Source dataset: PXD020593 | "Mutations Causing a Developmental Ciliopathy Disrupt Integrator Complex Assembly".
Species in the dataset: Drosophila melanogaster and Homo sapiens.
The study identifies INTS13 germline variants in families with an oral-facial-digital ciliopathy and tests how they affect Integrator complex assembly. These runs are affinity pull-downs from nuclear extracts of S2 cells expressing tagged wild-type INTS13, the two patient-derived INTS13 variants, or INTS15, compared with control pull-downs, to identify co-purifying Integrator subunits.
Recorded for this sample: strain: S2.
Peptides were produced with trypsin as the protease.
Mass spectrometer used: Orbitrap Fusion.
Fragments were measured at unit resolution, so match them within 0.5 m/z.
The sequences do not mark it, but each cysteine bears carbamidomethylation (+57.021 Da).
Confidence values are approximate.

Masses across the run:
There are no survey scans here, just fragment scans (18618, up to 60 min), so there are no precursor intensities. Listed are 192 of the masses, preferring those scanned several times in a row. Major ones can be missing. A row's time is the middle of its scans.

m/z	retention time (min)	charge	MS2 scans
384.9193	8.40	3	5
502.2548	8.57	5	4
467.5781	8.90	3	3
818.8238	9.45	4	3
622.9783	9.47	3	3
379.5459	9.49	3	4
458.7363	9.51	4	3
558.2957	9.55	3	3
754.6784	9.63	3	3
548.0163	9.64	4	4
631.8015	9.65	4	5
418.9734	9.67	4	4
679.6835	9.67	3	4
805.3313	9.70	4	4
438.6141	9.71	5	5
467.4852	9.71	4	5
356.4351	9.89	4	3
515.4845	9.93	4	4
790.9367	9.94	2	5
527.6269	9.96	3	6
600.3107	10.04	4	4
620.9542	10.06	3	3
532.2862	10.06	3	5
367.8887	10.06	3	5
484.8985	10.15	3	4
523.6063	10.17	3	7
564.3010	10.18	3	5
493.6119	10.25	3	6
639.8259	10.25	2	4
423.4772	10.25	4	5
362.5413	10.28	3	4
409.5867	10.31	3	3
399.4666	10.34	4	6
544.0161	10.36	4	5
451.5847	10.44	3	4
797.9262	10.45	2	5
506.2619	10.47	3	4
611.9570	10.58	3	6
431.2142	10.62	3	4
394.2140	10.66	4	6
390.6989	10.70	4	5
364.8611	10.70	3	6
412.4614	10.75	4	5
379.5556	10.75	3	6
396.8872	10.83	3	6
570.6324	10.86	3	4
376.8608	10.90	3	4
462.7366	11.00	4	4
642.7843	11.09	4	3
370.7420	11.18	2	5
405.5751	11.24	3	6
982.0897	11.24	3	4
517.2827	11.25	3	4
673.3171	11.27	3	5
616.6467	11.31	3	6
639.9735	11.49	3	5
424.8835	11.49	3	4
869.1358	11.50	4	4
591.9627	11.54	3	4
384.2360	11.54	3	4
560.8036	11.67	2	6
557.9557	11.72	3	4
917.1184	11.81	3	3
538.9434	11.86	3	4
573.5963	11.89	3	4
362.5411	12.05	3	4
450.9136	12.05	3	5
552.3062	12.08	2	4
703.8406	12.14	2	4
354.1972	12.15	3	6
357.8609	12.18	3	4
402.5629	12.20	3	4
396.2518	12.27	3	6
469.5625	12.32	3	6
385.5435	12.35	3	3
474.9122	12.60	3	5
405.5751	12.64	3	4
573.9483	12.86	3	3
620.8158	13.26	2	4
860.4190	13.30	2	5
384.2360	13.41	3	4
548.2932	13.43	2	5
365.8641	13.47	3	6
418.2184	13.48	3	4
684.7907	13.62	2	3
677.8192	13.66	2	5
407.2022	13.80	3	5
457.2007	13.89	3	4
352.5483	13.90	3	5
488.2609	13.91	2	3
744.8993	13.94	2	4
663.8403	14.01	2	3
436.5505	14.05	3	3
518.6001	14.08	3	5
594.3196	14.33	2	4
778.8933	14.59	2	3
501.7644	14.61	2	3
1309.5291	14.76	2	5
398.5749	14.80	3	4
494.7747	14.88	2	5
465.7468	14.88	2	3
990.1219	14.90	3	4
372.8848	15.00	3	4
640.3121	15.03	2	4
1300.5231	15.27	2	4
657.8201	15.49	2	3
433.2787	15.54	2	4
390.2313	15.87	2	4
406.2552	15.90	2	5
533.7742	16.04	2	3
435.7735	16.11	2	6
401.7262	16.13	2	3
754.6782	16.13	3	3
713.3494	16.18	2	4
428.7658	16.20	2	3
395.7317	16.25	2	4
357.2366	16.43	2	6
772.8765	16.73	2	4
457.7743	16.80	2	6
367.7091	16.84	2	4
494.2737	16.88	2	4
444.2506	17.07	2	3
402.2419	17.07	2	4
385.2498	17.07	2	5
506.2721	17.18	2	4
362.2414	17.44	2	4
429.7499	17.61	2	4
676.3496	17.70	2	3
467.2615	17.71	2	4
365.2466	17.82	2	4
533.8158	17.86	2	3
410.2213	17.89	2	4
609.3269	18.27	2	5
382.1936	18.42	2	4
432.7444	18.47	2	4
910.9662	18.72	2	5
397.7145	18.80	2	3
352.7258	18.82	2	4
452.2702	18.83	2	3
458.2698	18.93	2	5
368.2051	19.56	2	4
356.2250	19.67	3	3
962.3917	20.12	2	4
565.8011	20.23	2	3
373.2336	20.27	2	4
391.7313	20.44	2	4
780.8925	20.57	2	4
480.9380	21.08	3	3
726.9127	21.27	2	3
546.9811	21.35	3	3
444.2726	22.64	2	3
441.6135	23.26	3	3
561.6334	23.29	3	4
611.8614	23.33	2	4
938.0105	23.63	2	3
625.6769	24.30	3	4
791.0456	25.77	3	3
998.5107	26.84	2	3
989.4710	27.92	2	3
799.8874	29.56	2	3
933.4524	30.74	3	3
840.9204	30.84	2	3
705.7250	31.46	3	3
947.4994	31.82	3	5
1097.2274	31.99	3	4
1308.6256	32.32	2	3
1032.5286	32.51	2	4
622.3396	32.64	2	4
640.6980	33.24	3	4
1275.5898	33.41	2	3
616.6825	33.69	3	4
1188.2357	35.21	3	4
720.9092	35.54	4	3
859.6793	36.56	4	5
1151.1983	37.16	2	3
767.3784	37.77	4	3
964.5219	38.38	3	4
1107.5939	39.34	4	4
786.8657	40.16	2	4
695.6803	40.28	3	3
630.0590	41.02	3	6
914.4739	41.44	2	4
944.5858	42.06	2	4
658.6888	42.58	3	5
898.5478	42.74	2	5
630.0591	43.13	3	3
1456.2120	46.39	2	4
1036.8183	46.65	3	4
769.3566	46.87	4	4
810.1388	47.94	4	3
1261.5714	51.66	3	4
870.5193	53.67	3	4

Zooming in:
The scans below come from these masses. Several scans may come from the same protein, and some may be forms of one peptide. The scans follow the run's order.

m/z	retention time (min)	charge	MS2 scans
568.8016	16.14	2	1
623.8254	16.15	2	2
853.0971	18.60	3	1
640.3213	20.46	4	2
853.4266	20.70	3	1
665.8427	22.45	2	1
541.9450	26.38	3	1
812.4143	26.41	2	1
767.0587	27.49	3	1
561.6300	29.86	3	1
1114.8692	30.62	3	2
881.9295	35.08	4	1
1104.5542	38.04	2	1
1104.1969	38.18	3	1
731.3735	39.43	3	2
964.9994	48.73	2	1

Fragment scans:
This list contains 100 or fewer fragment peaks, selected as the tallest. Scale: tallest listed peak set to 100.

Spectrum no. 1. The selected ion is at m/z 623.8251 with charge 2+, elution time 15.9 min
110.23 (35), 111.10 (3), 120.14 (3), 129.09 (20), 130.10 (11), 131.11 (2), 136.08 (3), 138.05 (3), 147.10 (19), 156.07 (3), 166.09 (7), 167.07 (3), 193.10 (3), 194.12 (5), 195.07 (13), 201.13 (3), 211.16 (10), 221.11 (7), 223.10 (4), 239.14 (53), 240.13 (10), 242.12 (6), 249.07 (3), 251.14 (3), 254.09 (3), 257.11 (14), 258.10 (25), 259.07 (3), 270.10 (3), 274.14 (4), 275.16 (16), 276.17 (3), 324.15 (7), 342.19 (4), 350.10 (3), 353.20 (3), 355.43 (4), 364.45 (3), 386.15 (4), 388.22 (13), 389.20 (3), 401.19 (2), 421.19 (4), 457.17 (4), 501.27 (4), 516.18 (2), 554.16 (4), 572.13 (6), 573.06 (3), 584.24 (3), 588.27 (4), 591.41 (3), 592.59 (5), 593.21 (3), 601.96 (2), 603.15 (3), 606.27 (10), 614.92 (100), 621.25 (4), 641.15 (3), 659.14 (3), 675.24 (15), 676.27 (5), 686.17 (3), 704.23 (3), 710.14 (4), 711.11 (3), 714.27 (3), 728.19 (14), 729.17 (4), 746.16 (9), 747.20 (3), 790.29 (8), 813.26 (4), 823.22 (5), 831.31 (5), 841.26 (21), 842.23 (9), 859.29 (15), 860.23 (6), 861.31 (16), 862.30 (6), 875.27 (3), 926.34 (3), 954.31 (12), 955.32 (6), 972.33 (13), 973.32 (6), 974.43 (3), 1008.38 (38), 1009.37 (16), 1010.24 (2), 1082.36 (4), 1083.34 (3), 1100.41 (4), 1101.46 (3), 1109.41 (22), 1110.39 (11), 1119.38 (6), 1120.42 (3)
Rank 1: HTFADSSLLQK
P(correct): 0.99
From: Integrator complex subunit 1 (IntS1, Q9W1C5)
Fragment ions: 147.10 y_1, 211.16 a_2, 221.11 b_2-H2O, 239.14 b_2, 257.11 y_2-H2O, 258.10 y_2-NH3, 275.16 y_2, 386.15 b_3, 388.22 y_3, 389.20 y_3 M+1, 457.17 b_4, 501.27 y_4, 554.16 b_5-H2O, 572.13 b_5, 573.06 b_5 M+1, 588.27 y_5, 614.92 prec-H2O++, 641.15 b_6-H2O, 659.14 b_6, 675.24 y_6, 676.27 y_6 M+1, 728.19 b_7-H2O, 729.17 b_7-H2O M+1, 746.16 b_7, 747.20 b_7 M+1, 790.29 y_7, 841.26 b_8-H2O, 842.23 b_8-H2O M+1, 859.29 b_8, 860.23 b_8 M+1, 861.31 y_8, 862.30 y_8 M+1, 954.31 b_9-H2O, 955.32 b_9-H2O M+1, 972.33 b_9, 973.32 b_9 M+1, 1008.38 y_9, 1009.37 y_9 M+1, 1082.36 b_10-H2O, 1100.41 b_10, 1101.46 b_10 M+1, 1109.41 y_10, 1110.39 y_10 M+1

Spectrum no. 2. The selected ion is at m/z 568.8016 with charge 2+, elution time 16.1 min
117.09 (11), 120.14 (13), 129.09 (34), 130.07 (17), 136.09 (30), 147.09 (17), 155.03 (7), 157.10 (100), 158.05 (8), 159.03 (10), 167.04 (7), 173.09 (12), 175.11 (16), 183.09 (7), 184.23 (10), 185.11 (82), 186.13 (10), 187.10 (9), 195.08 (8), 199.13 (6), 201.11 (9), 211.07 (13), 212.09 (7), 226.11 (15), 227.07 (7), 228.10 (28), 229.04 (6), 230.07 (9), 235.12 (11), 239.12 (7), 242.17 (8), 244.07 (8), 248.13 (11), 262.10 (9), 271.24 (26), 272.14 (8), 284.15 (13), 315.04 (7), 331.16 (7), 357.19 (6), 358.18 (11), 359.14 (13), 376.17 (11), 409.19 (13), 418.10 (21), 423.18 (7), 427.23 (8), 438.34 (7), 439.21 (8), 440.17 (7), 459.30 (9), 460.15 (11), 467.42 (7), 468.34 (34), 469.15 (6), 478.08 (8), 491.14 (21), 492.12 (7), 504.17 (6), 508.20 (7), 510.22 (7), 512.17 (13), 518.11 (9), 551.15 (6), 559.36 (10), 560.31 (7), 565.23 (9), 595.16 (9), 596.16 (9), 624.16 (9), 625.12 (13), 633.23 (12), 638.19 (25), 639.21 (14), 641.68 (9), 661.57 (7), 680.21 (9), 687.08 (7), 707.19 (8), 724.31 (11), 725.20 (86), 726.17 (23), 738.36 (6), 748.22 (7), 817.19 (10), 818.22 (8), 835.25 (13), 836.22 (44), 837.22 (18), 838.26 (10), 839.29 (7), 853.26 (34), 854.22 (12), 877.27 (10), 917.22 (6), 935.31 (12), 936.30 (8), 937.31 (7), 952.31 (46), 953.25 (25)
Rank 1: AIVQSFDQTK
P(correct): 0.99
From: Integrator complex subunit 1 (IntS1, Q9W1C5)
Fragment ions: 120.14 imm F, 129.09 y_1-H2O, 147.09 y_1, 157.10 a_2, 167.04 b_2-H2O, 185.11 b_2, 230.07 y_2-H2O, 248.13 y_2, 284.15 b_3, 359.14 y_3-NH3, 376.17 y_3, 427.23 y_7++, 491.14 y_4, 492.12 y_4 M+1, 638.19 y_5, 639.21 y_5 M+1, 707.19 y_6-H2O, 725.20 y_6, 726.17 y_6 M+1, 853.26 y_7, 854.22 y_7 M+1, 952.31 y_8, 953.25 y_8 M+1

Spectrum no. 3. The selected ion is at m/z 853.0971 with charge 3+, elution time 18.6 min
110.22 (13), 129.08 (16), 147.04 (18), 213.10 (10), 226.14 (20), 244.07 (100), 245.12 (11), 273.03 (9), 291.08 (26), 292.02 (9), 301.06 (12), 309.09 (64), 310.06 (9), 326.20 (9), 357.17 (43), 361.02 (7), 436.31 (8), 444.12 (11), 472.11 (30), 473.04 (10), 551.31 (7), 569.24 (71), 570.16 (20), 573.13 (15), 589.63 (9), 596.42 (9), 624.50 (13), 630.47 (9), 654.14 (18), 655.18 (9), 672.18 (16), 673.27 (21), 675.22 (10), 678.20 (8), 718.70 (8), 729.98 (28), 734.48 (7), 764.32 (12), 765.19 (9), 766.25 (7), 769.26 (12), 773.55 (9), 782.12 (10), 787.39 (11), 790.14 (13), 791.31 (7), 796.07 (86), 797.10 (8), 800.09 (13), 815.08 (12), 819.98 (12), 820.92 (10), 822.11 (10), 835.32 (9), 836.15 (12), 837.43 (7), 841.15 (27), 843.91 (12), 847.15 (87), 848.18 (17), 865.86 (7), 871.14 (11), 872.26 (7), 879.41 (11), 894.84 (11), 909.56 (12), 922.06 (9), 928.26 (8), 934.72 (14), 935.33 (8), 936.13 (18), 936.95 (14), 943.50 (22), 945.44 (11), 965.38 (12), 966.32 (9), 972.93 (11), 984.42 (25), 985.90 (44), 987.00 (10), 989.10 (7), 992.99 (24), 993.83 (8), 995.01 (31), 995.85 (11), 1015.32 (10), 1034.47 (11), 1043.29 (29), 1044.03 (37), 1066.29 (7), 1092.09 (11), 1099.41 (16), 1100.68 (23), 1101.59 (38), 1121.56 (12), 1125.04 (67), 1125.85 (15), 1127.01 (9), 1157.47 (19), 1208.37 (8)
Rank 1: NGHYTVQALDLHSHSQTVPDLPK
P(correct): 0.99
From: Integrator complex subunit 1 (IntS1, Q9W1C5)
Fragment ions: 147.04 y_1, 244.07 y_2, 291.08 b_3-H2O, 309.09 b_3, 357.17 y_3, 436.31 b_8++, 444.12 a_4, 472.11 b_4 or y_4, 551.31 y_5-H2O, 569.24 y_5, 570.16 y_5 M+1, 573.13 b_5, 672.18 b_6, 673.27 y_12++, 675.22 b_12++, 718.70 b_13++, 729.98 y_13++, 734.48 b_20+++, 769.26 y_7, 787.39 y_14++ or b_14++, 796.07 y_21+++, 843.91 y_15++, 847.15 prec-H2O+++, 879.41 y_16++ or y_8-H2O, 894.84 b_16++, 943.50 y_17++, 945.44 b_17++, 984.42 y_9 or b_9, 985.90 b_18-H2O++, 992.99 y_18++, 995.01 b_18++, 1034.47 b_19-H2O++ or y_19-H2O++, 1092.09 b_20-H2O++, 1099.41 b_10, 1121.56 y_10, 1125.04 y_20++, 1157.47 b_21++

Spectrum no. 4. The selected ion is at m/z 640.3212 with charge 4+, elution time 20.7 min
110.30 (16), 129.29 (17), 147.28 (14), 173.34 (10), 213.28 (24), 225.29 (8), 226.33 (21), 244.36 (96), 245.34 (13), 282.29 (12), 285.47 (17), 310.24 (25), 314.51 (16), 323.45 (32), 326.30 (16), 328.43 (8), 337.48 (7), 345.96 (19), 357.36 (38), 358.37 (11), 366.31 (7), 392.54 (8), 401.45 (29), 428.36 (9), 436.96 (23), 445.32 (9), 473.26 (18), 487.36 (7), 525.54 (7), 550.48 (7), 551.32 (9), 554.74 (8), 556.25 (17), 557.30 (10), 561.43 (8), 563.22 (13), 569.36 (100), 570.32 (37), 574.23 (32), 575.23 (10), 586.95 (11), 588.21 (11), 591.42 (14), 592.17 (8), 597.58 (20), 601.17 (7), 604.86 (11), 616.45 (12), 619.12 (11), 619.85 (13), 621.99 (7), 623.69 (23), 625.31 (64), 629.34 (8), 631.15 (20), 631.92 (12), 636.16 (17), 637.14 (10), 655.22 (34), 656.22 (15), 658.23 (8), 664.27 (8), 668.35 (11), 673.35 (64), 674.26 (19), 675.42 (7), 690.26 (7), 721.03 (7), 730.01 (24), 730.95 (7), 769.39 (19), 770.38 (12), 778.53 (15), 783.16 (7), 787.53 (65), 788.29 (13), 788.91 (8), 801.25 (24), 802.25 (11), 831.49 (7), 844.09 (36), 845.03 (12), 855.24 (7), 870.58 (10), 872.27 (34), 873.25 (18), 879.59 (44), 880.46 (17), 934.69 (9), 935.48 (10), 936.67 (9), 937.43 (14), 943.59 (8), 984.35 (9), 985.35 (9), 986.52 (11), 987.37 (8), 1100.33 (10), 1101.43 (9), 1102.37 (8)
Against scan 3, the neutral mass is about 0.99 Da heavier. The peaks in common include that scan's y_1, y_2, y_3, y_5, y_7, y_13++, y_15++ and y_17++.
Rank 1: N[Deamidated]GHYTVQALDLHSHSQTVPDLPK
P(correct): 0.90
From: Integrator complex subunit 1 (IntS1, Q9W1C5)
Fragment ions: 110.30 imm H, 147.28 y_1, 244.36 y_2, 310.24 b_3, 337.48 b_6++, 357.36 y_3, 358.37 y_3 M+1, 401.45 b_7++, 436.96 b_8++, 473.26 b_4, 554.74 b_15+++, 556.25 b_5-H2O, 561.43 y_10++, 569.36 y_5, 570.32 y_5 M+1, 574.23 b_5, 575.23 b_5 M+1, 604.86 y_11++, 636.16 prec-H2O++++, 655.22 b_6-H2O, 656.22 b_6-H2O M+1, 668.35 y_6, 673.35 b_6 or y_12++, 721.03 y_13-H2O++, 730.01 y_13++, 769.39 y_7, 770.38 y_7 M+1, 787.53 y_14++, 801.25 b_7, 802.25 b_7 M+1, 831.49 b_15++, 844.09 y_15++, 872.27 b_8, 873.25 b_8 M+1, 879.59 y_16++, 943.59 y_17++

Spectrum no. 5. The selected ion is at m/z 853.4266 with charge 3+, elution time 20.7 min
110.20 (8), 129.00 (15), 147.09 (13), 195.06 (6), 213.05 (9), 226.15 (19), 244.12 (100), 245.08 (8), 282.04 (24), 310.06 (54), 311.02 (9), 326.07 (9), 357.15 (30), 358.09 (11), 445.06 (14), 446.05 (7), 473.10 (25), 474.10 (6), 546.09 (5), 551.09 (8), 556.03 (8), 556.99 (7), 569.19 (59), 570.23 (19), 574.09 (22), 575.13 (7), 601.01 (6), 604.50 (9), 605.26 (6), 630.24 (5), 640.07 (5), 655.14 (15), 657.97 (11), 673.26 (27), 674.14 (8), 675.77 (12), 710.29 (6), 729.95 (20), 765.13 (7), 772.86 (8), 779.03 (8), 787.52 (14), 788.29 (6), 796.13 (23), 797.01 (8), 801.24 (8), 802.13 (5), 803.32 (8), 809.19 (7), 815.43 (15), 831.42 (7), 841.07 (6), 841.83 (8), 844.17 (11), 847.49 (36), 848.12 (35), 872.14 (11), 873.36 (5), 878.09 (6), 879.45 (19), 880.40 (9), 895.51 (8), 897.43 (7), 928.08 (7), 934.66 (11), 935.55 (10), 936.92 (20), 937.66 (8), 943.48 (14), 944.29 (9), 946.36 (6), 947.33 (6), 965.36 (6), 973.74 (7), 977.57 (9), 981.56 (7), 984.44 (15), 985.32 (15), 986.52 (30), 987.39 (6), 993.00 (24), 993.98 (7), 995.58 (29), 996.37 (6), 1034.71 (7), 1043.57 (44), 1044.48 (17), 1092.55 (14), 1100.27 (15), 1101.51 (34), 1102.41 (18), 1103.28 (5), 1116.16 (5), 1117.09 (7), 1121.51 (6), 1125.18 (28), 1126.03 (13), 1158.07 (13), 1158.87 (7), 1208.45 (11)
The same neutral mass as scan 4, at another charge and at about the same time. Recurring here: scan 4's y_1, y_2, y_3, y_5, y_13++, y_14++, y_15++ and y_17++.
Rank 1: N[Deamidated]GHYTVQALDLHSHSQTVPDLPK
P(correct): 0.95
From: Integrator complex subunit 1 (IntS1, Q9W1C5)
Fragment ions: 129.00 y_1-H2O, 147.09 y_1, 244.12 y_2, 282.04 a_3, 310.06 b_3, 357.15 y_3, 473.10 b_4, 474.10 b_4 M+1, 569.19 y_5, 570.23 y_5 M+1, 574.09 b_5, 575.13 b_5 M+1, 655.14 b_6-H2O, 673.26 b_6 or y_12++, 675.77 b_12++, 710.29 b_13-H2O++, 729.95 y_13++, 787.52 y_14++, 796.13 y_21+++, 801.24 b_7, 802.13 b_7 M+1, 831.42 b_15++, 844.17 y_15++, 847.49 prec-H2O+++, 879.45 y_16++ or y_8-H2O, 895.51 b_16++, 897.43 y_8, 936.92 b_17-H2O++, 943.48 y_17++, 984.44 y_9, 985.32 b_9, 986.52 b_18-H2O++, 993.00 y_18++, 995.58 b_18++, 1043.57 y_19++, 1092.55 b_20-H2O++, 1101.51 b_20++, 1121.51 y_10, 1125.18 y_20++, 1158.07 b_21++, 1208.45 y_11

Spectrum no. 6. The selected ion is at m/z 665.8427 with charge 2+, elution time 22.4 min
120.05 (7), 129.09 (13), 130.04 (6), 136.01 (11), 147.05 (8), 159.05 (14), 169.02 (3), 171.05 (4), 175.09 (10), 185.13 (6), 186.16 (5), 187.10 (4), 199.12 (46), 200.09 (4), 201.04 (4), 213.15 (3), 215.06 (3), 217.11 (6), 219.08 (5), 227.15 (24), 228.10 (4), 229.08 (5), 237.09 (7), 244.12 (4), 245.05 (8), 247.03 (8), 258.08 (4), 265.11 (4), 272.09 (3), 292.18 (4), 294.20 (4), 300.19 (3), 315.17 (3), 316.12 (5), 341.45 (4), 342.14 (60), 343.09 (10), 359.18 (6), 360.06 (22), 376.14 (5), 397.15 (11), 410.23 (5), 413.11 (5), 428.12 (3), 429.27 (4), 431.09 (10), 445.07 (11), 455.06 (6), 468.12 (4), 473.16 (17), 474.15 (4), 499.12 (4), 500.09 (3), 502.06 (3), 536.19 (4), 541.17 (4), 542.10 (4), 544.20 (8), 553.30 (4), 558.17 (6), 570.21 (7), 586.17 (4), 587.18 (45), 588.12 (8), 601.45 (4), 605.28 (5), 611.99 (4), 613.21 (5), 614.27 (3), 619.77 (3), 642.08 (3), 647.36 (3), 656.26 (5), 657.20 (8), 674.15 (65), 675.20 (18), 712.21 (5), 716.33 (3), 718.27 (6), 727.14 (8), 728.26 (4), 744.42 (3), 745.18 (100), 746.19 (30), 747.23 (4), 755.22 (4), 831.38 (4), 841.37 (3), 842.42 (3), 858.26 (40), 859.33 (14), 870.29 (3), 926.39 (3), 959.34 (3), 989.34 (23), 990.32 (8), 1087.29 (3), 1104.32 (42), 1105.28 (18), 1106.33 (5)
Rank 1: LLDMLASPNSNR
P(correct): 0.99
From: Integrator complex subunit 1 (IntS1, Q9W1C5)
Fragment ions: 175.09 y_1, 199.12 a_2, 227.15 b_2, 272.09 y_2-NH3, 342.14 b_3, 376.14 y_3, 445.07 a_4, 455.06 b_4-H2O, 473.16 b_4, 474.15 b_4 M+1, 558.17 a_5, 586.17 b_5, 587.18 y_5, 588.12 y_5 M+1, 656.26 y_6-H2O, 674.15 y_6, 675.20 y_6 M+1, 727.14 y_7-H2O, 744.42 b_7, 745.18 y_7, 746.19 y_7 M+1, 858.26 y_8, 859.33 y_8 M+1, 989.34 y_9, 990.32 y_9 M+1, 1104.32 y_10, 1105.28 y_10 M+1

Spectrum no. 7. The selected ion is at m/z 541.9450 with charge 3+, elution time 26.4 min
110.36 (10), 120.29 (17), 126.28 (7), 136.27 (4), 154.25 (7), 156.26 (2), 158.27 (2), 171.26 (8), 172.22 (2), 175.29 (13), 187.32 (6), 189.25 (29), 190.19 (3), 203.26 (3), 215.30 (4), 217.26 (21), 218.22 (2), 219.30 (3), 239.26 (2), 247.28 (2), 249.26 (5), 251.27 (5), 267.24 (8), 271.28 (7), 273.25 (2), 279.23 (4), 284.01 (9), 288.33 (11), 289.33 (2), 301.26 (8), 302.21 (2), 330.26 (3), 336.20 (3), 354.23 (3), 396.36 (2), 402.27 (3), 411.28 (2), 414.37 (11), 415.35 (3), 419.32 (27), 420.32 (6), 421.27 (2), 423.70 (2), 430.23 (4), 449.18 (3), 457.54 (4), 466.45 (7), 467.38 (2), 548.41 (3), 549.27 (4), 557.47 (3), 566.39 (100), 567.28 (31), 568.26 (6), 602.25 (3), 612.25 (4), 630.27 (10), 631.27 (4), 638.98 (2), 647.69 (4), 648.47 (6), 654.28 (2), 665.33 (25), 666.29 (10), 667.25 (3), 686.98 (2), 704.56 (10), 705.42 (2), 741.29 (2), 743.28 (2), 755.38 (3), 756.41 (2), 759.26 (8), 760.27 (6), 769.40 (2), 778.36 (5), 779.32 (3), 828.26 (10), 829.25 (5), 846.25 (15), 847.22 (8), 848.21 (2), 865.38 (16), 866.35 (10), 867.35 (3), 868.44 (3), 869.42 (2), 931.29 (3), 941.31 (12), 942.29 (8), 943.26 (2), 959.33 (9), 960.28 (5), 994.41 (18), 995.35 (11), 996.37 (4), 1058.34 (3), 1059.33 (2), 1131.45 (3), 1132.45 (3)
Rank 1: SELYHESLVFMLR
P(correct): 0.99
From: Integrator complex subunit 1 (IntS1, Q9W1C5)
Fragment ions: 120.29 imm F, 175.29 y_1, 189.25 a_2, 217.26 b_2, 284.01 y_4++, 288.33 y_2, 330.26 b_3, 419.32 y_3, 420.32 y_3 M+1, 566.39 y_4 or y_9++, 612.25 b_5-H2O, 630.27 b_5, 631.27 b_5 M+1, 665.33 y_5, 666.29 y_5 M+1, 704.56 y_11++, 759.26 b_6, 778.36 y_6, 779.32 y_6 M+1, 828.26 b_7-H2O, 829.25 b_7-H2O M+1, 846.25 b_7, 847.22 b_7 M+1, 865.38 y_7, 866.35 y_7 M+1, 959.33 b_8, 960.28 b_8 M+1, 994.41 y_8, 995.35 y_8 M+1, 1131.45 y_9

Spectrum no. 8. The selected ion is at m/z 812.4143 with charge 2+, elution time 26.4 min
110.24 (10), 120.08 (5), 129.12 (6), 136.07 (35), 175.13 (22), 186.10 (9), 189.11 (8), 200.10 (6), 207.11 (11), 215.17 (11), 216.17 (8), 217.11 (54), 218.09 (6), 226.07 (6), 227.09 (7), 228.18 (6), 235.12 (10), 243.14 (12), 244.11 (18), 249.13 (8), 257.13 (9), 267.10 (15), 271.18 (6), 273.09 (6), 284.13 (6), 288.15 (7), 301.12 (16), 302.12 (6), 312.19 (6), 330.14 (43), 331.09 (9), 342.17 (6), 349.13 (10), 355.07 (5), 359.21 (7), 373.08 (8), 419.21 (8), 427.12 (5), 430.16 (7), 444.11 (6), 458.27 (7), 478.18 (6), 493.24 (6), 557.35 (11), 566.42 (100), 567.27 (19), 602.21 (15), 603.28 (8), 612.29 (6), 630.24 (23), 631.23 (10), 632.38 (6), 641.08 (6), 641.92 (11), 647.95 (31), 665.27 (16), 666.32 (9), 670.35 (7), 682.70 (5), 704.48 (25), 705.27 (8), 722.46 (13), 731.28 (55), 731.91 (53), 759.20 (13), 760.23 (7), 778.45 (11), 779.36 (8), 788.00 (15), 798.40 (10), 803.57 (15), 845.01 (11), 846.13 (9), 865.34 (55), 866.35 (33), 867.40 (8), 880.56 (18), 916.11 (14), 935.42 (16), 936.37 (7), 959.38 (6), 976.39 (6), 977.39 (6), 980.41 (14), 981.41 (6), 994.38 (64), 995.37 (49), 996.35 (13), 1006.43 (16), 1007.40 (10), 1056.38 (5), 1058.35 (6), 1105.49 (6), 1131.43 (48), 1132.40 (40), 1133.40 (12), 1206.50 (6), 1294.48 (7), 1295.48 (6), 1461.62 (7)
Same neutral mass as scan 7, in a different charge state and at about the same time. The peaks in common include scan 7's y_2, y_3, y_5, y_6, y_7, y_8, y_9 and y_11++.
Rank 1: SELYHESLVFMLR
P(correct): 0.99
From: Integrator complex subunit 1 (IntS1, Q9W1C5)
Fragment ions: 110.24 imm H, 120.08 imm F, 136.07 imm Y, 175.13 y_1, 189.11 a_2, 217.11 b_2, 271.18 y_2-NH3, 288.15 y_2, 312.19 b_3-H2O, 330.14 b_3, 419.21 y_3, 493.24 b_4, 566.42 y_4 or y_9++, 602.21 a_5, 612.29 b_5-H2O, 630.24 b_5, 631.23 b_5 M+1, 647.95 y_10++, 665.27 y_5, 666.32 y_5 M+1, 704.48 y_11++, 759.20 b_6, 760.23 b_6 M+1, 778.45 y_6, 803.57 prec-H2O++, 865.34 y_7, 866.35 y_7 M+1, 959.38 b_8, 976.39 y_8-H2O, 994.38 y_8, 995.37 y_8 M+1, 1058.35 b_9, 1131.43 y_9, 1132.40 y_9 M+1, 1294.48 y_10, 1295.48 y_10 M+1

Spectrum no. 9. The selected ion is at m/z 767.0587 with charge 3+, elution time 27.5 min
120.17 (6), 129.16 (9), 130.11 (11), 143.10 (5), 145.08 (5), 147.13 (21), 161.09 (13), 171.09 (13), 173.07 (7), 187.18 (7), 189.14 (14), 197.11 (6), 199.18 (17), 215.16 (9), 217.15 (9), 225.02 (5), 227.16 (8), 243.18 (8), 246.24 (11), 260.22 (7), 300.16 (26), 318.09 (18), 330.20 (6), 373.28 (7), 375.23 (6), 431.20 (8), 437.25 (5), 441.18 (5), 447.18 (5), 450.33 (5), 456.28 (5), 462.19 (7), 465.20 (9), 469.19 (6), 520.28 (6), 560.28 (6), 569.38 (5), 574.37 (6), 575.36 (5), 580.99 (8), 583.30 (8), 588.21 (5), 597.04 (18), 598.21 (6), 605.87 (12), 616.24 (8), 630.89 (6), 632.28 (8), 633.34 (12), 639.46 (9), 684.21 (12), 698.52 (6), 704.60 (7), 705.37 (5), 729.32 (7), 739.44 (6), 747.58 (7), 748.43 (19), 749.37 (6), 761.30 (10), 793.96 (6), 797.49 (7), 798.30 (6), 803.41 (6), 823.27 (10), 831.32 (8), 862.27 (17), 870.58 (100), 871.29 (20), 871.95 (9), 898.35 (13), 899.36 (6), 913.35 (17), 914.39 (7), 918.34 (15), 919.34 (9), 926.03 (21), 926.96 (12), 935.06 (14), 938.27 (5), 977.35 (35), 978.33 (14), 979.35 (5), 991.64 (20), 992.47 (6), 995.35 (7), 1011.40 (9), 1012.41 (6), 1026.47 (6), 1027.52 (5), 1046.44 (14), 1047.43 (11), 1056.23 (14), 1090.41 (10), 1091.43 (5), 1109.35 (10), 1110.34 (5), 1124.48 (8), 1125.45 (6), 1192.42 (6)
Rank 1: TSELEPFSHFILHEGLSEVK
P(correct): 0.99
From: Integrator complex subunit 1 (IntS1, Q9W1C5)
Fragment ions: 120.17 imm F, 129.16 y_1-H2O, 130.11 y_1-NH3, 147.13 y_1, 161.09 a_2, 171.09 b_2-H2O, 189.14 b_2, 246.24 y_2, 300.16 b_3-H2O, 318.09 b_3, 375.23 y_3, 431.20 b_4, 462.19 y_4, 560.28 b_5, 580.99 y_15+++, 632.28 y_6, 748.43 y_13++, 870.58 y_15++, 898.35 y_8, 899.36 y_8 M+1, 935.06 y_16++, 991.64 y_17++, 1011.40 y_9, 1012.41 y_9 M+1, 1056.23 y_18++, 1124.48 y_10, 1125.45 y_10 M+1

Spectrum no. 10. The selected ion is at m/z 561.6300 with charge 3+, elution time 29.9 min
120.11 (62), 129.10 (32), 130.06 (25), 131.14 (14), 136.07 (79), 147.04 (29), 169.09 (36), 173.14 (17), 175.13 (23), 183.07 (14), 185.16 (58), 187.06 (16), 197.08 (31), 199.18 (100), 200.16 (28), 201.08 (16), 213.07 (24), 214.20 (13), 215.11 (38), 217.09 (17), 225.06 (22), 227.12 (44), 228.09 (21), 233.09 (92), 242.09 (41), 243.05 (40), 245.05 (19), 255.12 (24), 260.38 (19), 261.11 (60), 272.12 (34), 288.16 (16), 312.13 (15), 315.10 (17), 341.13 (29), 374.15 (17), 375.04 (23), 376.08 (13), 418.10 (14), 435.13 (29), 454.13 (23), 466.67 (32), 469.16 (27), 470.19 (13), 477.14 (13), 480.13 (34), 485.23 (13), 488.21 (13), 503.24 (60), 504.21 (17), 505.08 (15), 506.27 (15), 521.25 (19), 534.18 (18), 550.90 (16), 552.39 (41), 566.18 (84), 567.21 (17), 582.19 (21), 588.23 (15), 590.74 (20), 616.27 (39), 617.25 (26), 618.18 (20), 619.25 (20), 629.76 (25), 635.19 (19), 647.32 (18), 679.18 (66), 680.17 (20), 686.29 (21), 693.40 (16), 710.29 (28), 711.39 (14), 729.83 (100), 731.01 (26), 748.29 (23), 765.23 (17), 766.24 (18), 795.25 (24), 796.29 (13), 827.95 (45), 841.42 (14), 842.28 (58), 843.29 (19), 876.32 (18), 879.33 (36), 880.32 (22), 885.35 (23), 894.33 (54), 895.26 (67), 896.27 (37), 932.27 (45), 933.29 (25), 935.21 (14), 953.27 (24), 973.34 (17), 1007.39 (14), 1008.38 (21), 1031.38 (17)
Rank 1: LQVLQQMYIMYPR
P(correct): 0.99
From: Integrator complex subunit 1 (IntS1, Q9W1C5)
Fragment ions: 136.07 imm Y, 175.13 y_1, 225.06 b_2-NH3, 242.09 b_2, 272.12 y_2, 341.13 b_3, 435.13 y_3, 454.13 b_4, 503.24 b_8++, 566.18 y_4, 567.21 y_4 M+1, 582.19 b_5, 679.18 y_5, 680.17 y_5 M+1, 710.29 b_6, 711.39 b_6 M+1, 841.42 b_7, 842.28 y_6, 843.29 y_6 M+1, 973.34 y_7

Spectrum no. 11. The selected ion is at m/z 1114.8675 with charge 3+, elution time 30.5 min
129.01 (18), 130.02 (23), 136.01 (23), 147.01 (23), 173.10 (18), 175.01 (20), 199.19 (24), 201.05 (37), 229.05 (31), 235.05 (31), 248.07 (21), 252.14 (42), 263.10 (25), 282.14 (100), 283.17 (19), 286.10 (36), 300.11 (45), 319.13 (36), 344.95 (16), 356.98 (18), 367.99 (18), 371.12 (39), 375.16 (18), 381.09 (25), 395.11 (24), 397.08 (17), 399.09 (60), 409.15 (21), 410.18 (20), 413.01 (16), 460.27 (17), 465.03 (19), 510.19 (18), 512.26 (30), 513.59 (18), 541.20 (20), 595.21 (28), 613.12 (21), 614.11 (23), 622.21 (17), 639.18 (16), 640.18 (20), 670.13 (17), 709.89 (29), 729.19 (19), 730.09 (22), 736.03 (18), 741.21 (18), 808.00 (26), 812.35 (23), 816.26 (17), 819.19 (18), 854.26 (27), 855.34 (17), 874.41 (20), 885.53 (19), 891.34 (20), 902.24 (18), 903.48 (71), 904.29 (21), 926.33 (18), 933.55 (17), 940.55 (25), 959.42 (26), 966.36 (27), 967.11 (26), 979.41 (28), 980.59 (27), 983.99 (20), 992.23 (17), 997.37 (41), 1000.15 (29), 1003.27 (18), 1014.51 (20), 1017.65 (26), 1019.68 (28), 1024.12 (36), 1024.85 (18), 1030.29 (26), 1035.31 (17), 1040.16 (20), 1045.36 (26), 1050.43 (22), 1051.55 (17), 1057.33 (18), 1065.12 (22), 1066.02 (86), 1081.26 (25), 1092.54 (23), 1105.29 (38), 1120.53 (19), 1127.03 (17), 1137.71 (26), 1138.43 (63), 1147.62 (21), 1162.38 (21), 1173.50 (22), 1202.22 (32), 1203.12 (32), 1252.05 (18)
Rank 1: ISVVIQEAVEIDDYDSSDSDDRPTNFLATK
P(correct): 0.99
From: Integrator complex subunit 1 (IntS1, Q9W1C5)
Fragment ions: 129.01 y_1-H2O, 130.02 y_1-NH3, 136.01 imm Y, 147.01 y_1, 173.10 a_2, 201.05 b_2, 248.07 y_2, 282.14 b_3-H2O, 300.11 b_3, 319.13 y_3, 399.09 b_4, 512.26 b_5, 874.41 y_8-NH3, 891.34 y_8, 966.36 y_17++, 1024.12 y_18++, 1138.43 y_20++, 1202.22 y_21++, 1252.05 y_22++

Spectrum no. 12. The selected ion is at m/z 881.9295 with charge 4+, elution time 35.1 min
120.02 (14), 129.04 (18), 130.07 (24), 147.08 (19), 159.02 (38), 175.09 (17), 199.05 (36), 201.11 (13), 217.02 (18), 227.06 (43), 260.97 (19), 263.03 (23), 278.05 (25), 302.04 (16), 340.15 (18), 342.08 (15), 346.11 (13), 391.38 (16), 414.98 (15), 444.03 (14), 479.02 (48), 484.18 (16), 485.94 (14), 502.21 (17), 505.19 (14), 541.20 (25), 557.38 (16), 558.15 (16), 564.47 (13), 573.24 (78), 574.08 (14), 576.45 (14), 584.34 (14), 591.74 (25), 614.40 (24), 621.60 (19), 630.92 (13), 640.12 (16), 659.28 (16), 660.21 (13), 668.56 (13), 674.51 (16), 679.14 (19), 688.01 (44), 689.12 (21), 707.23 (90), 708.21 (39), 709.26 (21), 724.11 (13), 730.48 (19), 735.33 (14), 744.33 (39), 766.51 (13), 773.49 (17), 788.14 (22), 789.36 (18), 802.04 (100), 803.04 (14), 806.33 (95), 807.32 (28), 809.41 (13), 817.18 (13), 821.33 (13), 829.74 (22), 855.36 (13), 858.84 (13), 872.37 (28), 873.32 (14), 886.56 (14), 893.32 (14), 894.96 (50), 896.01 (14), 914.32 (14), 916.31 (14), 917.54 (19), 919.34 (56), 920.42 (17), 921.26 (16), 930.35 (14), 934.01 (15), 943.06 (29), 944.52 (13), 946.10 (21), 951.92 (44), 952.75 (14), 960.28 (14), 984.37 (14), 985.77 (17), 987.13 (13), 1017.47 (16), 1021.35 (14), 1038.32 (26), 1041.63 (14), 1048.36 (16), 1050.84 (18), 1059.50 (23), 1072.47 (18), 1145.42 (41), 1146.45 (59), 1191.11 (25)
Rank 1: SKSDQLFHNGLFIDWLSEM[Oxidation]DPEIVSTQLMK
P(correct): 0.99
From: Integrator complex subunit 1 (IntS1, Q9W1C5)
Fragment ions: 120.02 imm F, 147.08 y_1, 159.02 imm W, 199.05 b_2-NH3, 278.05 y_2, 573.24 y_10++, 614.40 b_11++, 659.28 b_6, 688.01 b_12++, 707.23 y_6, 708.21 y_6 M+1, 744.33 b_13++, 802.04 b_14++, 806.33 y_7, 807.32 y_7 M+1, 894.96 b_15++, 919.34 y_8, 920.42 y_8 M+1, 951.92 b_16++, 1048.36 y_9, 1059.50 b_18++, 1145.42 y_10, 1146.45 y_29+++

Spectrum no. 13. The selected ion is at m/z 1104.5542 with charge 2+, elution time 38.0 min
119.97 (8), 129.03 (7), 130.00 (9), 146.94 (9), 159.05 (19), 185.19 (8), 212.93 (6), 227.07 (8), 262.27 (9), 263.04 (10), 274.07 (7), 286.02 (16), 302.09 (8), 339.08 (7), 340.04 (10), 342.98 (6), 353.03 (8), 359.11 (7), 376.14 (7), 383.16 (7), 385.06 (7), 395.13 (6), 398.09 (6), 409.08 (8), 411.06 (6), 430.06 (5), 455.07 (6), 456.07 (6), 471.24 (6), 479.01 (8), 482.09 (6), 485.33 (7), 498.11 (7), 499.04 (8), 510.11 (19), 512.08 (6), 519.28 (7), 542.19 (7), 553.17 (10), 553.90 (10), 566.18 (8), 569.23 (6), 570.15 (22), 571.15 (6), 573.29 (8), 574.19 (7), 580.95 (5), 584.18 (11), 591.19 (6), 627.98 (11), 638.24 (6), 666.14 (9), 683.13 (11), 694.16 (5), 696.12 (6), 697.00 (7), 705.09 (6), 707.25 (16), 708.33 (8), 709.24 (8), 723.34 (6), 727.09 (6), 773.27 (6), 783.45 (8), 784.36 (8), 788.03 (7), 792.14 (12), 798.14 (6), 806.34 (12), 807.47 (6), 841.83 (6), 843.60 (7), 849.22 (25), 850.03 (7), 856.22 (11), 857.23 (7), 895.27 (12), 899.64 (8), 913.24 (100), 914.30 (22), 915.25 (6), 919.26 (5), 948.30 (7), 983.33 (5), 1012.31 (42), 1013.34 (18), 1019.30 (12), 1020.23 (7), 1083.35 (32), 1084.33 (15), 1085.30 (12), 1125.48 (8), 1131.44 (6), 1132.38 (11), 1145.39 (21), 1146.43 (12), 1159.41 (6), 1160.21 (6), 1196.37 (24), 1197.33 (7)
Rank 1: ADVVNAITEVLAVGCSVTM[Oxidation]SR
P(correct): 0.99
From: Integrator complex subunit 1 (IntS1, Q9W1C5)
Fragment ions: 159.05 a_2, 286.02 b_3, 385.06 b_4, 409.08 y_3, 482.09 b_5-NH3, 499.04 b_5, 510.11 y_4, 553.17 b_6-NH3, 570.15 b_6, 571.15 b_6 M+1, 591.19 y_5-H2O, 666.14 b_7-NH3, 683.13 b_7, 696.12 y_6, 784.36 b_8, 856.22 y_7, 857.23 y_7 M+1, 895.27 b_9-H2O or y_8-H2O, 913.24 y_8, 914.30 y_8 M+1, 1012.31 y_9, 1013.34 y_9 M+1, 1083.35 y_10, 1084.33 y_10 M+1, 1125.48 b_11, 1196.37 y_11, 1197.33 y_11 M+1

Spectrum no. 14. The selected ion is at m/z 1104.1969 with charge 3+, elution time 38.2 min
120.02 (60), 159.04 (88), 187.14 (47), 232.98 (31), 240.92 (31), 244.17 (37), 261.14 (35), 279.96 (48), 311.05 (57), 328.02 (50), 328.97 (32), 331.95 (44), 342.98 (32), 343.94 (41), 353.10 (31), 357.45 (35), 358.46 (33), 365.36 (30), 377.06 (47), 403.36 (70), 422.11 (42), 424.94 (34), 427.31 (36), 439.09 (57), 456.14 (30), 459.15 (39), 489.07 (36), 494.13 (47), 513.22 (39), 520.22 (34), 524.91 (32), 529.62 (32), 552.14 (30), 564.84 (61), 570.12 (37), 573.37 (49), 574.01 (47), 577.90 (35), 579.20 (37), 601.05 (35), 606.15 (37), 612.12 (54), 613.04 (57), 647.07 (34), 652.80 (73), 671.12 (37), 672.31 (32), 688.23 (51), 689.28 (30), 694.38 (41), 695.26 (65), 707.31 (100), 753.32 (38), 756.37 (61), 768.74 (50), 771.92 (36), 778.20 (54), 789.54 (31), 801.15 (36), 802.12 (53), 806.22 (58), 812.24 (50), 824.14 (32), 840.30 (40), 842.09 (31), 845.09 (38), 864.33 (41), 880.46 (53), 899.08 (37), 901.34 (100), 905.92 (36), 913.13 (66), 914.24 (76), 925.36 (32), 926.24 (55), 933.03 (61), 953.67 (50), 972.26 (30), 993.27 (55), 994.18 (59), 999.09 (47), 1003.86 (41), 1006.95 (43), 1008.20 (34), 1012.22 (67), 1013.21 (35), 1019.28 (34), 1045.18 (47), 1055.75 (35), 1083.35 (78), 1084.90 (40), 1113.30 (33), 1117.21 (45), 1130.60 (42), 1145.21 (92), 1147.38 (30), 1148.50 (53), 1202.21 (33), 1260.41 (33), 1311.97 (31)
Rank 1: SDQLFHNGLFIDWLSEM[Oxidation]DPEIVSTQLMK with an M+1 precursor
P(correct): 0.30
Close rivals: anything else (confidence 0.70)
From: Integrator complex subunit 1 (IntS1, Q9W1C5), if the peptide is right
Fragment ions: 120.02 imm F, 159.04 imm W, 707.31 y_6, 806.22 y_7, 812.24 y_14++, 842.09 b_7, 899.08 b_8, 1012.22 b_9, 1013.21 b_9 M+1, 1019.28 y_17++, 1260.41 y_11

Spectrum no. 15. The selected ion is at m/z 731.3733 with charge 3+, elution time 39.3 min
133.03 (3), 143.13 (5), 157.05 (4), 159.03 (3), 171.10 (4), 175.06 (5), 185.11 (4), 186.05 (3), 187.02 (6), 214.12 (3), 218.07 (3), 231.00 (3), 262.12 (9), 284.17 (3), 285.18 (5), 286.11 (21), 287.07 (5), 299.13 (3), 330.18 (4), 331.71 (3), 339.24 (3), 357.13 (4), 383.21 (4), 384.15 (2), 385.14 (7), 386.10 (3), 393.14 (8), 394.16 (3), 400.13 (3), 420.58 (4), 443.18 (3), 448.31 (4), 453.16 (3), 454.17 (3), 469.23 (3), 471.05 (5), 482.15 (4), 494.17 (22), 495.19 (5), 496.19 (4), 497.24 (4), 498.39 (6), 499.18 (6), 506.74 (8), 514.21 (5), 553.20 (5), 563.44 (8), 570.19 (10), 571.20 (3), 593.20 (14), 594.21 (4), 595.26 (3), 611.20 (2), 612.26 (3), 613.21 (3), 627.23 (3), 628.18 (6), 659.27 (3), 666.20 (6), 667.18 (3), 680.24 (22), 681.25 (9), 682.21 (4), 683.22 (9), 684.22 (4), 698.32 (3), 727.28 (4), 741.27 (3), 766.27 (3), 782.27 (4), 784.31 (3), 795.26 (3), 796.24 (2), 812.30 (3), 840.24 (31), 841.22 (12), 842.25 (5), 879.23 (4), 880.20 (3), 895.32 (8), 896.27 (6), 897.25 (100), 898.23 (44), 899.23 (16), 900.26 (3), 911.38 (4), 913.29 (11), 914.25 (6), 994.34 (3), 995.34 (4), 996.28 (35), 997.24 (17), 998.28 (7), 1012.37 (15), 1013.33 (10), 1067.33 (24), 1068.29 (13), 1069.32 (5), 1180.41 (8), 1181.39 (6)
Relative to scan 13, this peptide measures about 16.00 Da lighter. Recurring here: scan 13's b_3, b_4, b_6, b_7 and b_8. Shifted by that mass: that scan's y_3 to 393.14, y_4 to 494.17, y_6 to 680.24, y_7 to 840.24, y_8 to 897.25.
Rank 1: ADVVNAITEVLAVGCSVTMSR
P(correct): 0.99
From: Integrator complex subunit 1 (IntS1, Q9W1C5)
Fragment ions: 175.06 y_1, 187.02 b_2, 262.12 y_2, 286.11 b_3, 385.14 b_4, 393.14 y_3, 394.16 y_3 M+1, 494.17 y_4, 495.19 y_4 M+1, 563.44 b_11++, 570.19 b_6, 571.20 b_6 M+1, 593.20 y_5, 594.21 y_5 M+1, 666.20 b_7-NH3, 667.18 b_7-NH3 M+1, 680.24 y_6, 681.25 y_6 M+1, 683.22 b_7, 684.22 b_7 M+1, 766.27 b_8-H2O, 784.31 b_8, 840.24 y_7, 841.22 y_7 M+1, 879.23 y_8-H2O, 897.25 y_8, 898.23 y_8 M+1, 913.29 b_9, 914.25 b_9 M+1, 996.28 y_9, 997.24 y_9 M+1, 1012.37 b_10, 1013.33 b_10 M+1, 1067.33 y_10, 1068.29 y_10 M+1, 1180.41 y_11, 1181.39 y_11 M+1

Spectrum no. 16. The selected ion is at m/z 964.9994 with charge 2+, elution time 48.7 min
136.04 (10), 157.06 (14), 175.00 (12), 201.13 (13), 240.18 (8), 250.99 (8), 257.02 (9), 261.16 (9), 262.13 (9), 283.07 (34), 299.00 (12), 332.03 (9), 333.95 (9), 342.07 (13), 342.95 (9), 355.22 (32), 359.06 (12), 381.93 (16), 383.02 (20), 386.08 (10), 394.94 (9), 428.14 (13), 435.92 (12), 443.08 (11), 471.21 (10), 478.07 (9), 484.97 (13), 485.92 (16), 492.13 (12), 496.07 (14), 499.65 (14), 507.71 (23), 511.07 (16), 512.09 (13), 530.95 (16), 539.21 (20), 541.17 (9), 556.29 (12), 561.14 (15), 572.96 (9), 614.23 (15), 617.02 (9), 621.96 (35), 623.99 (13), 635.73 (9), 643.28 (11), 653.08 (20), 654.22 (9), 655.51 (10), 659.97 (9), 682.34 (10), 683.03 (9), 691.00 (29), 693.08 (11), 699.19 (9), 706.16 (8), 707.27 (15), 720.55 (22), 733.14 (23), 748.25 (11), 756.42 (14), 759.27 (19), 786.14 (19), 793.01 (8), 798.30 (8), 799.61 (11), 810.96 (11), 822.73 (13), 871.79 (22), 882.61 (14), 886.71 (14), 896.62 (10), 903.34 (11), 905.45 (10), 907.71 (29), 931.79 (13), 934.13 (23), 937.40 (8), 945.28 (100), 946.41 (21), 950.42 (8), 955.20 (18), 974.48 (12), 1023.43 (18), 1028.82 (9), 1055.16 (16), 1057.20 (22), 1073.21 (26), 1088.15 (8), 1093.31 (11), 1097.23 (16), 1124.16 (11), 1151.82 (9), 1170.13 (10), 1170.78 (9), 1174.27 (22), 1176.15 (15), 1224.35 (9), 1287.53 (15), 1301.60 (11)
Rank 1: EVAQTILTQPDQLTESR
P(correct): 0.99
From: Integrator complex subunit 1 (IntS1, Q9W1C5)
Fragment ions: 175.00 y_1, 262.13 y_2, 428.14 b_4, 492.13 y_4, 511.07 b_5-H2O, 623.99 b_6-H2O, 733.14 y_6, 945.28 y_8, 946.41 y_8 M+1, 1073.21 y_9, 1174.27 y_10, 1287.53 y_11

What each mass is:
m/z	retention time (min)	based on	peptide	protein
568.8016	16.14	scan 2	AIVQSFDQTK	IntS1
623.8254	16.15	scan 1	HTFADSSLLQK	IntS1
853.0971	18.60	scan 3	NGHYTVQALDLHSHSQTVPDLPK	IntS1
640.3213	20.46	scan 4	N[Deamidated]GHYTVQALDLHSHSQTVPDLPK	IntS1
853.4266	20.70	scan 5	N[Deamidated]GHYTVQALDLHSHSQTVPDLPK	IntS1
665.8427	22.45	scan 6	LLDMLASPNSNR	IntS1
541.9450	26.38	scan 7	SELYHESLVFMLR	IntS1
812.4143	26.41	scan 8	SELYHESLVFMLR	IntS1
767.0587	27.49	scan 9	TSELEPFSHFILHEGLSEVK	IntS1
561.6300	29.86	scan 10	LQVLQQMYIMYPR	IntS1
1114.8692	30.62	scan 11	ISVVIQEAVEIDDYDSSDSDDRPTNFLATK	IntS1
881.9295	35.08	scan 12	SKSDQLFHNGLFIDWLSEM[Oxidation]DPEIVSTQLMK	IntS1
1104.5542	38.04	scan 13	ADVVNAITEVLAVGCSVTM[Oxidation]SR	IntS1
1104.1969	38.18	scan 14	SDQLFHNGLFIDWLSEM[Oxidation]DPEIVSTQLMK with an M+1 precursor (only a guess)	IntS1, if the peptide is right
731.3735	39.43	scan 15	ADVVNAITEVLAVGCSVTMSR	IntS1
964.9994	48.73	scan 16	EVAQTILTQPDQLTESR	IntS1

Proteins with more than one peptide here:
- Scans 1, 2, 3, 4, 5, 6, 7, 8, 9, 10, 11, 12, 13, 15 and 16: 11 peptides of Integrator complex subunit 1 (IntS1, Q9W1C5). These scans cover residues 1232-1301, 1311-1343, 1378-1401, 1426-1435, 1443-1472, 1556-1575 and 1621-1633 of its 2053 residues. Scan 14 may belong here too.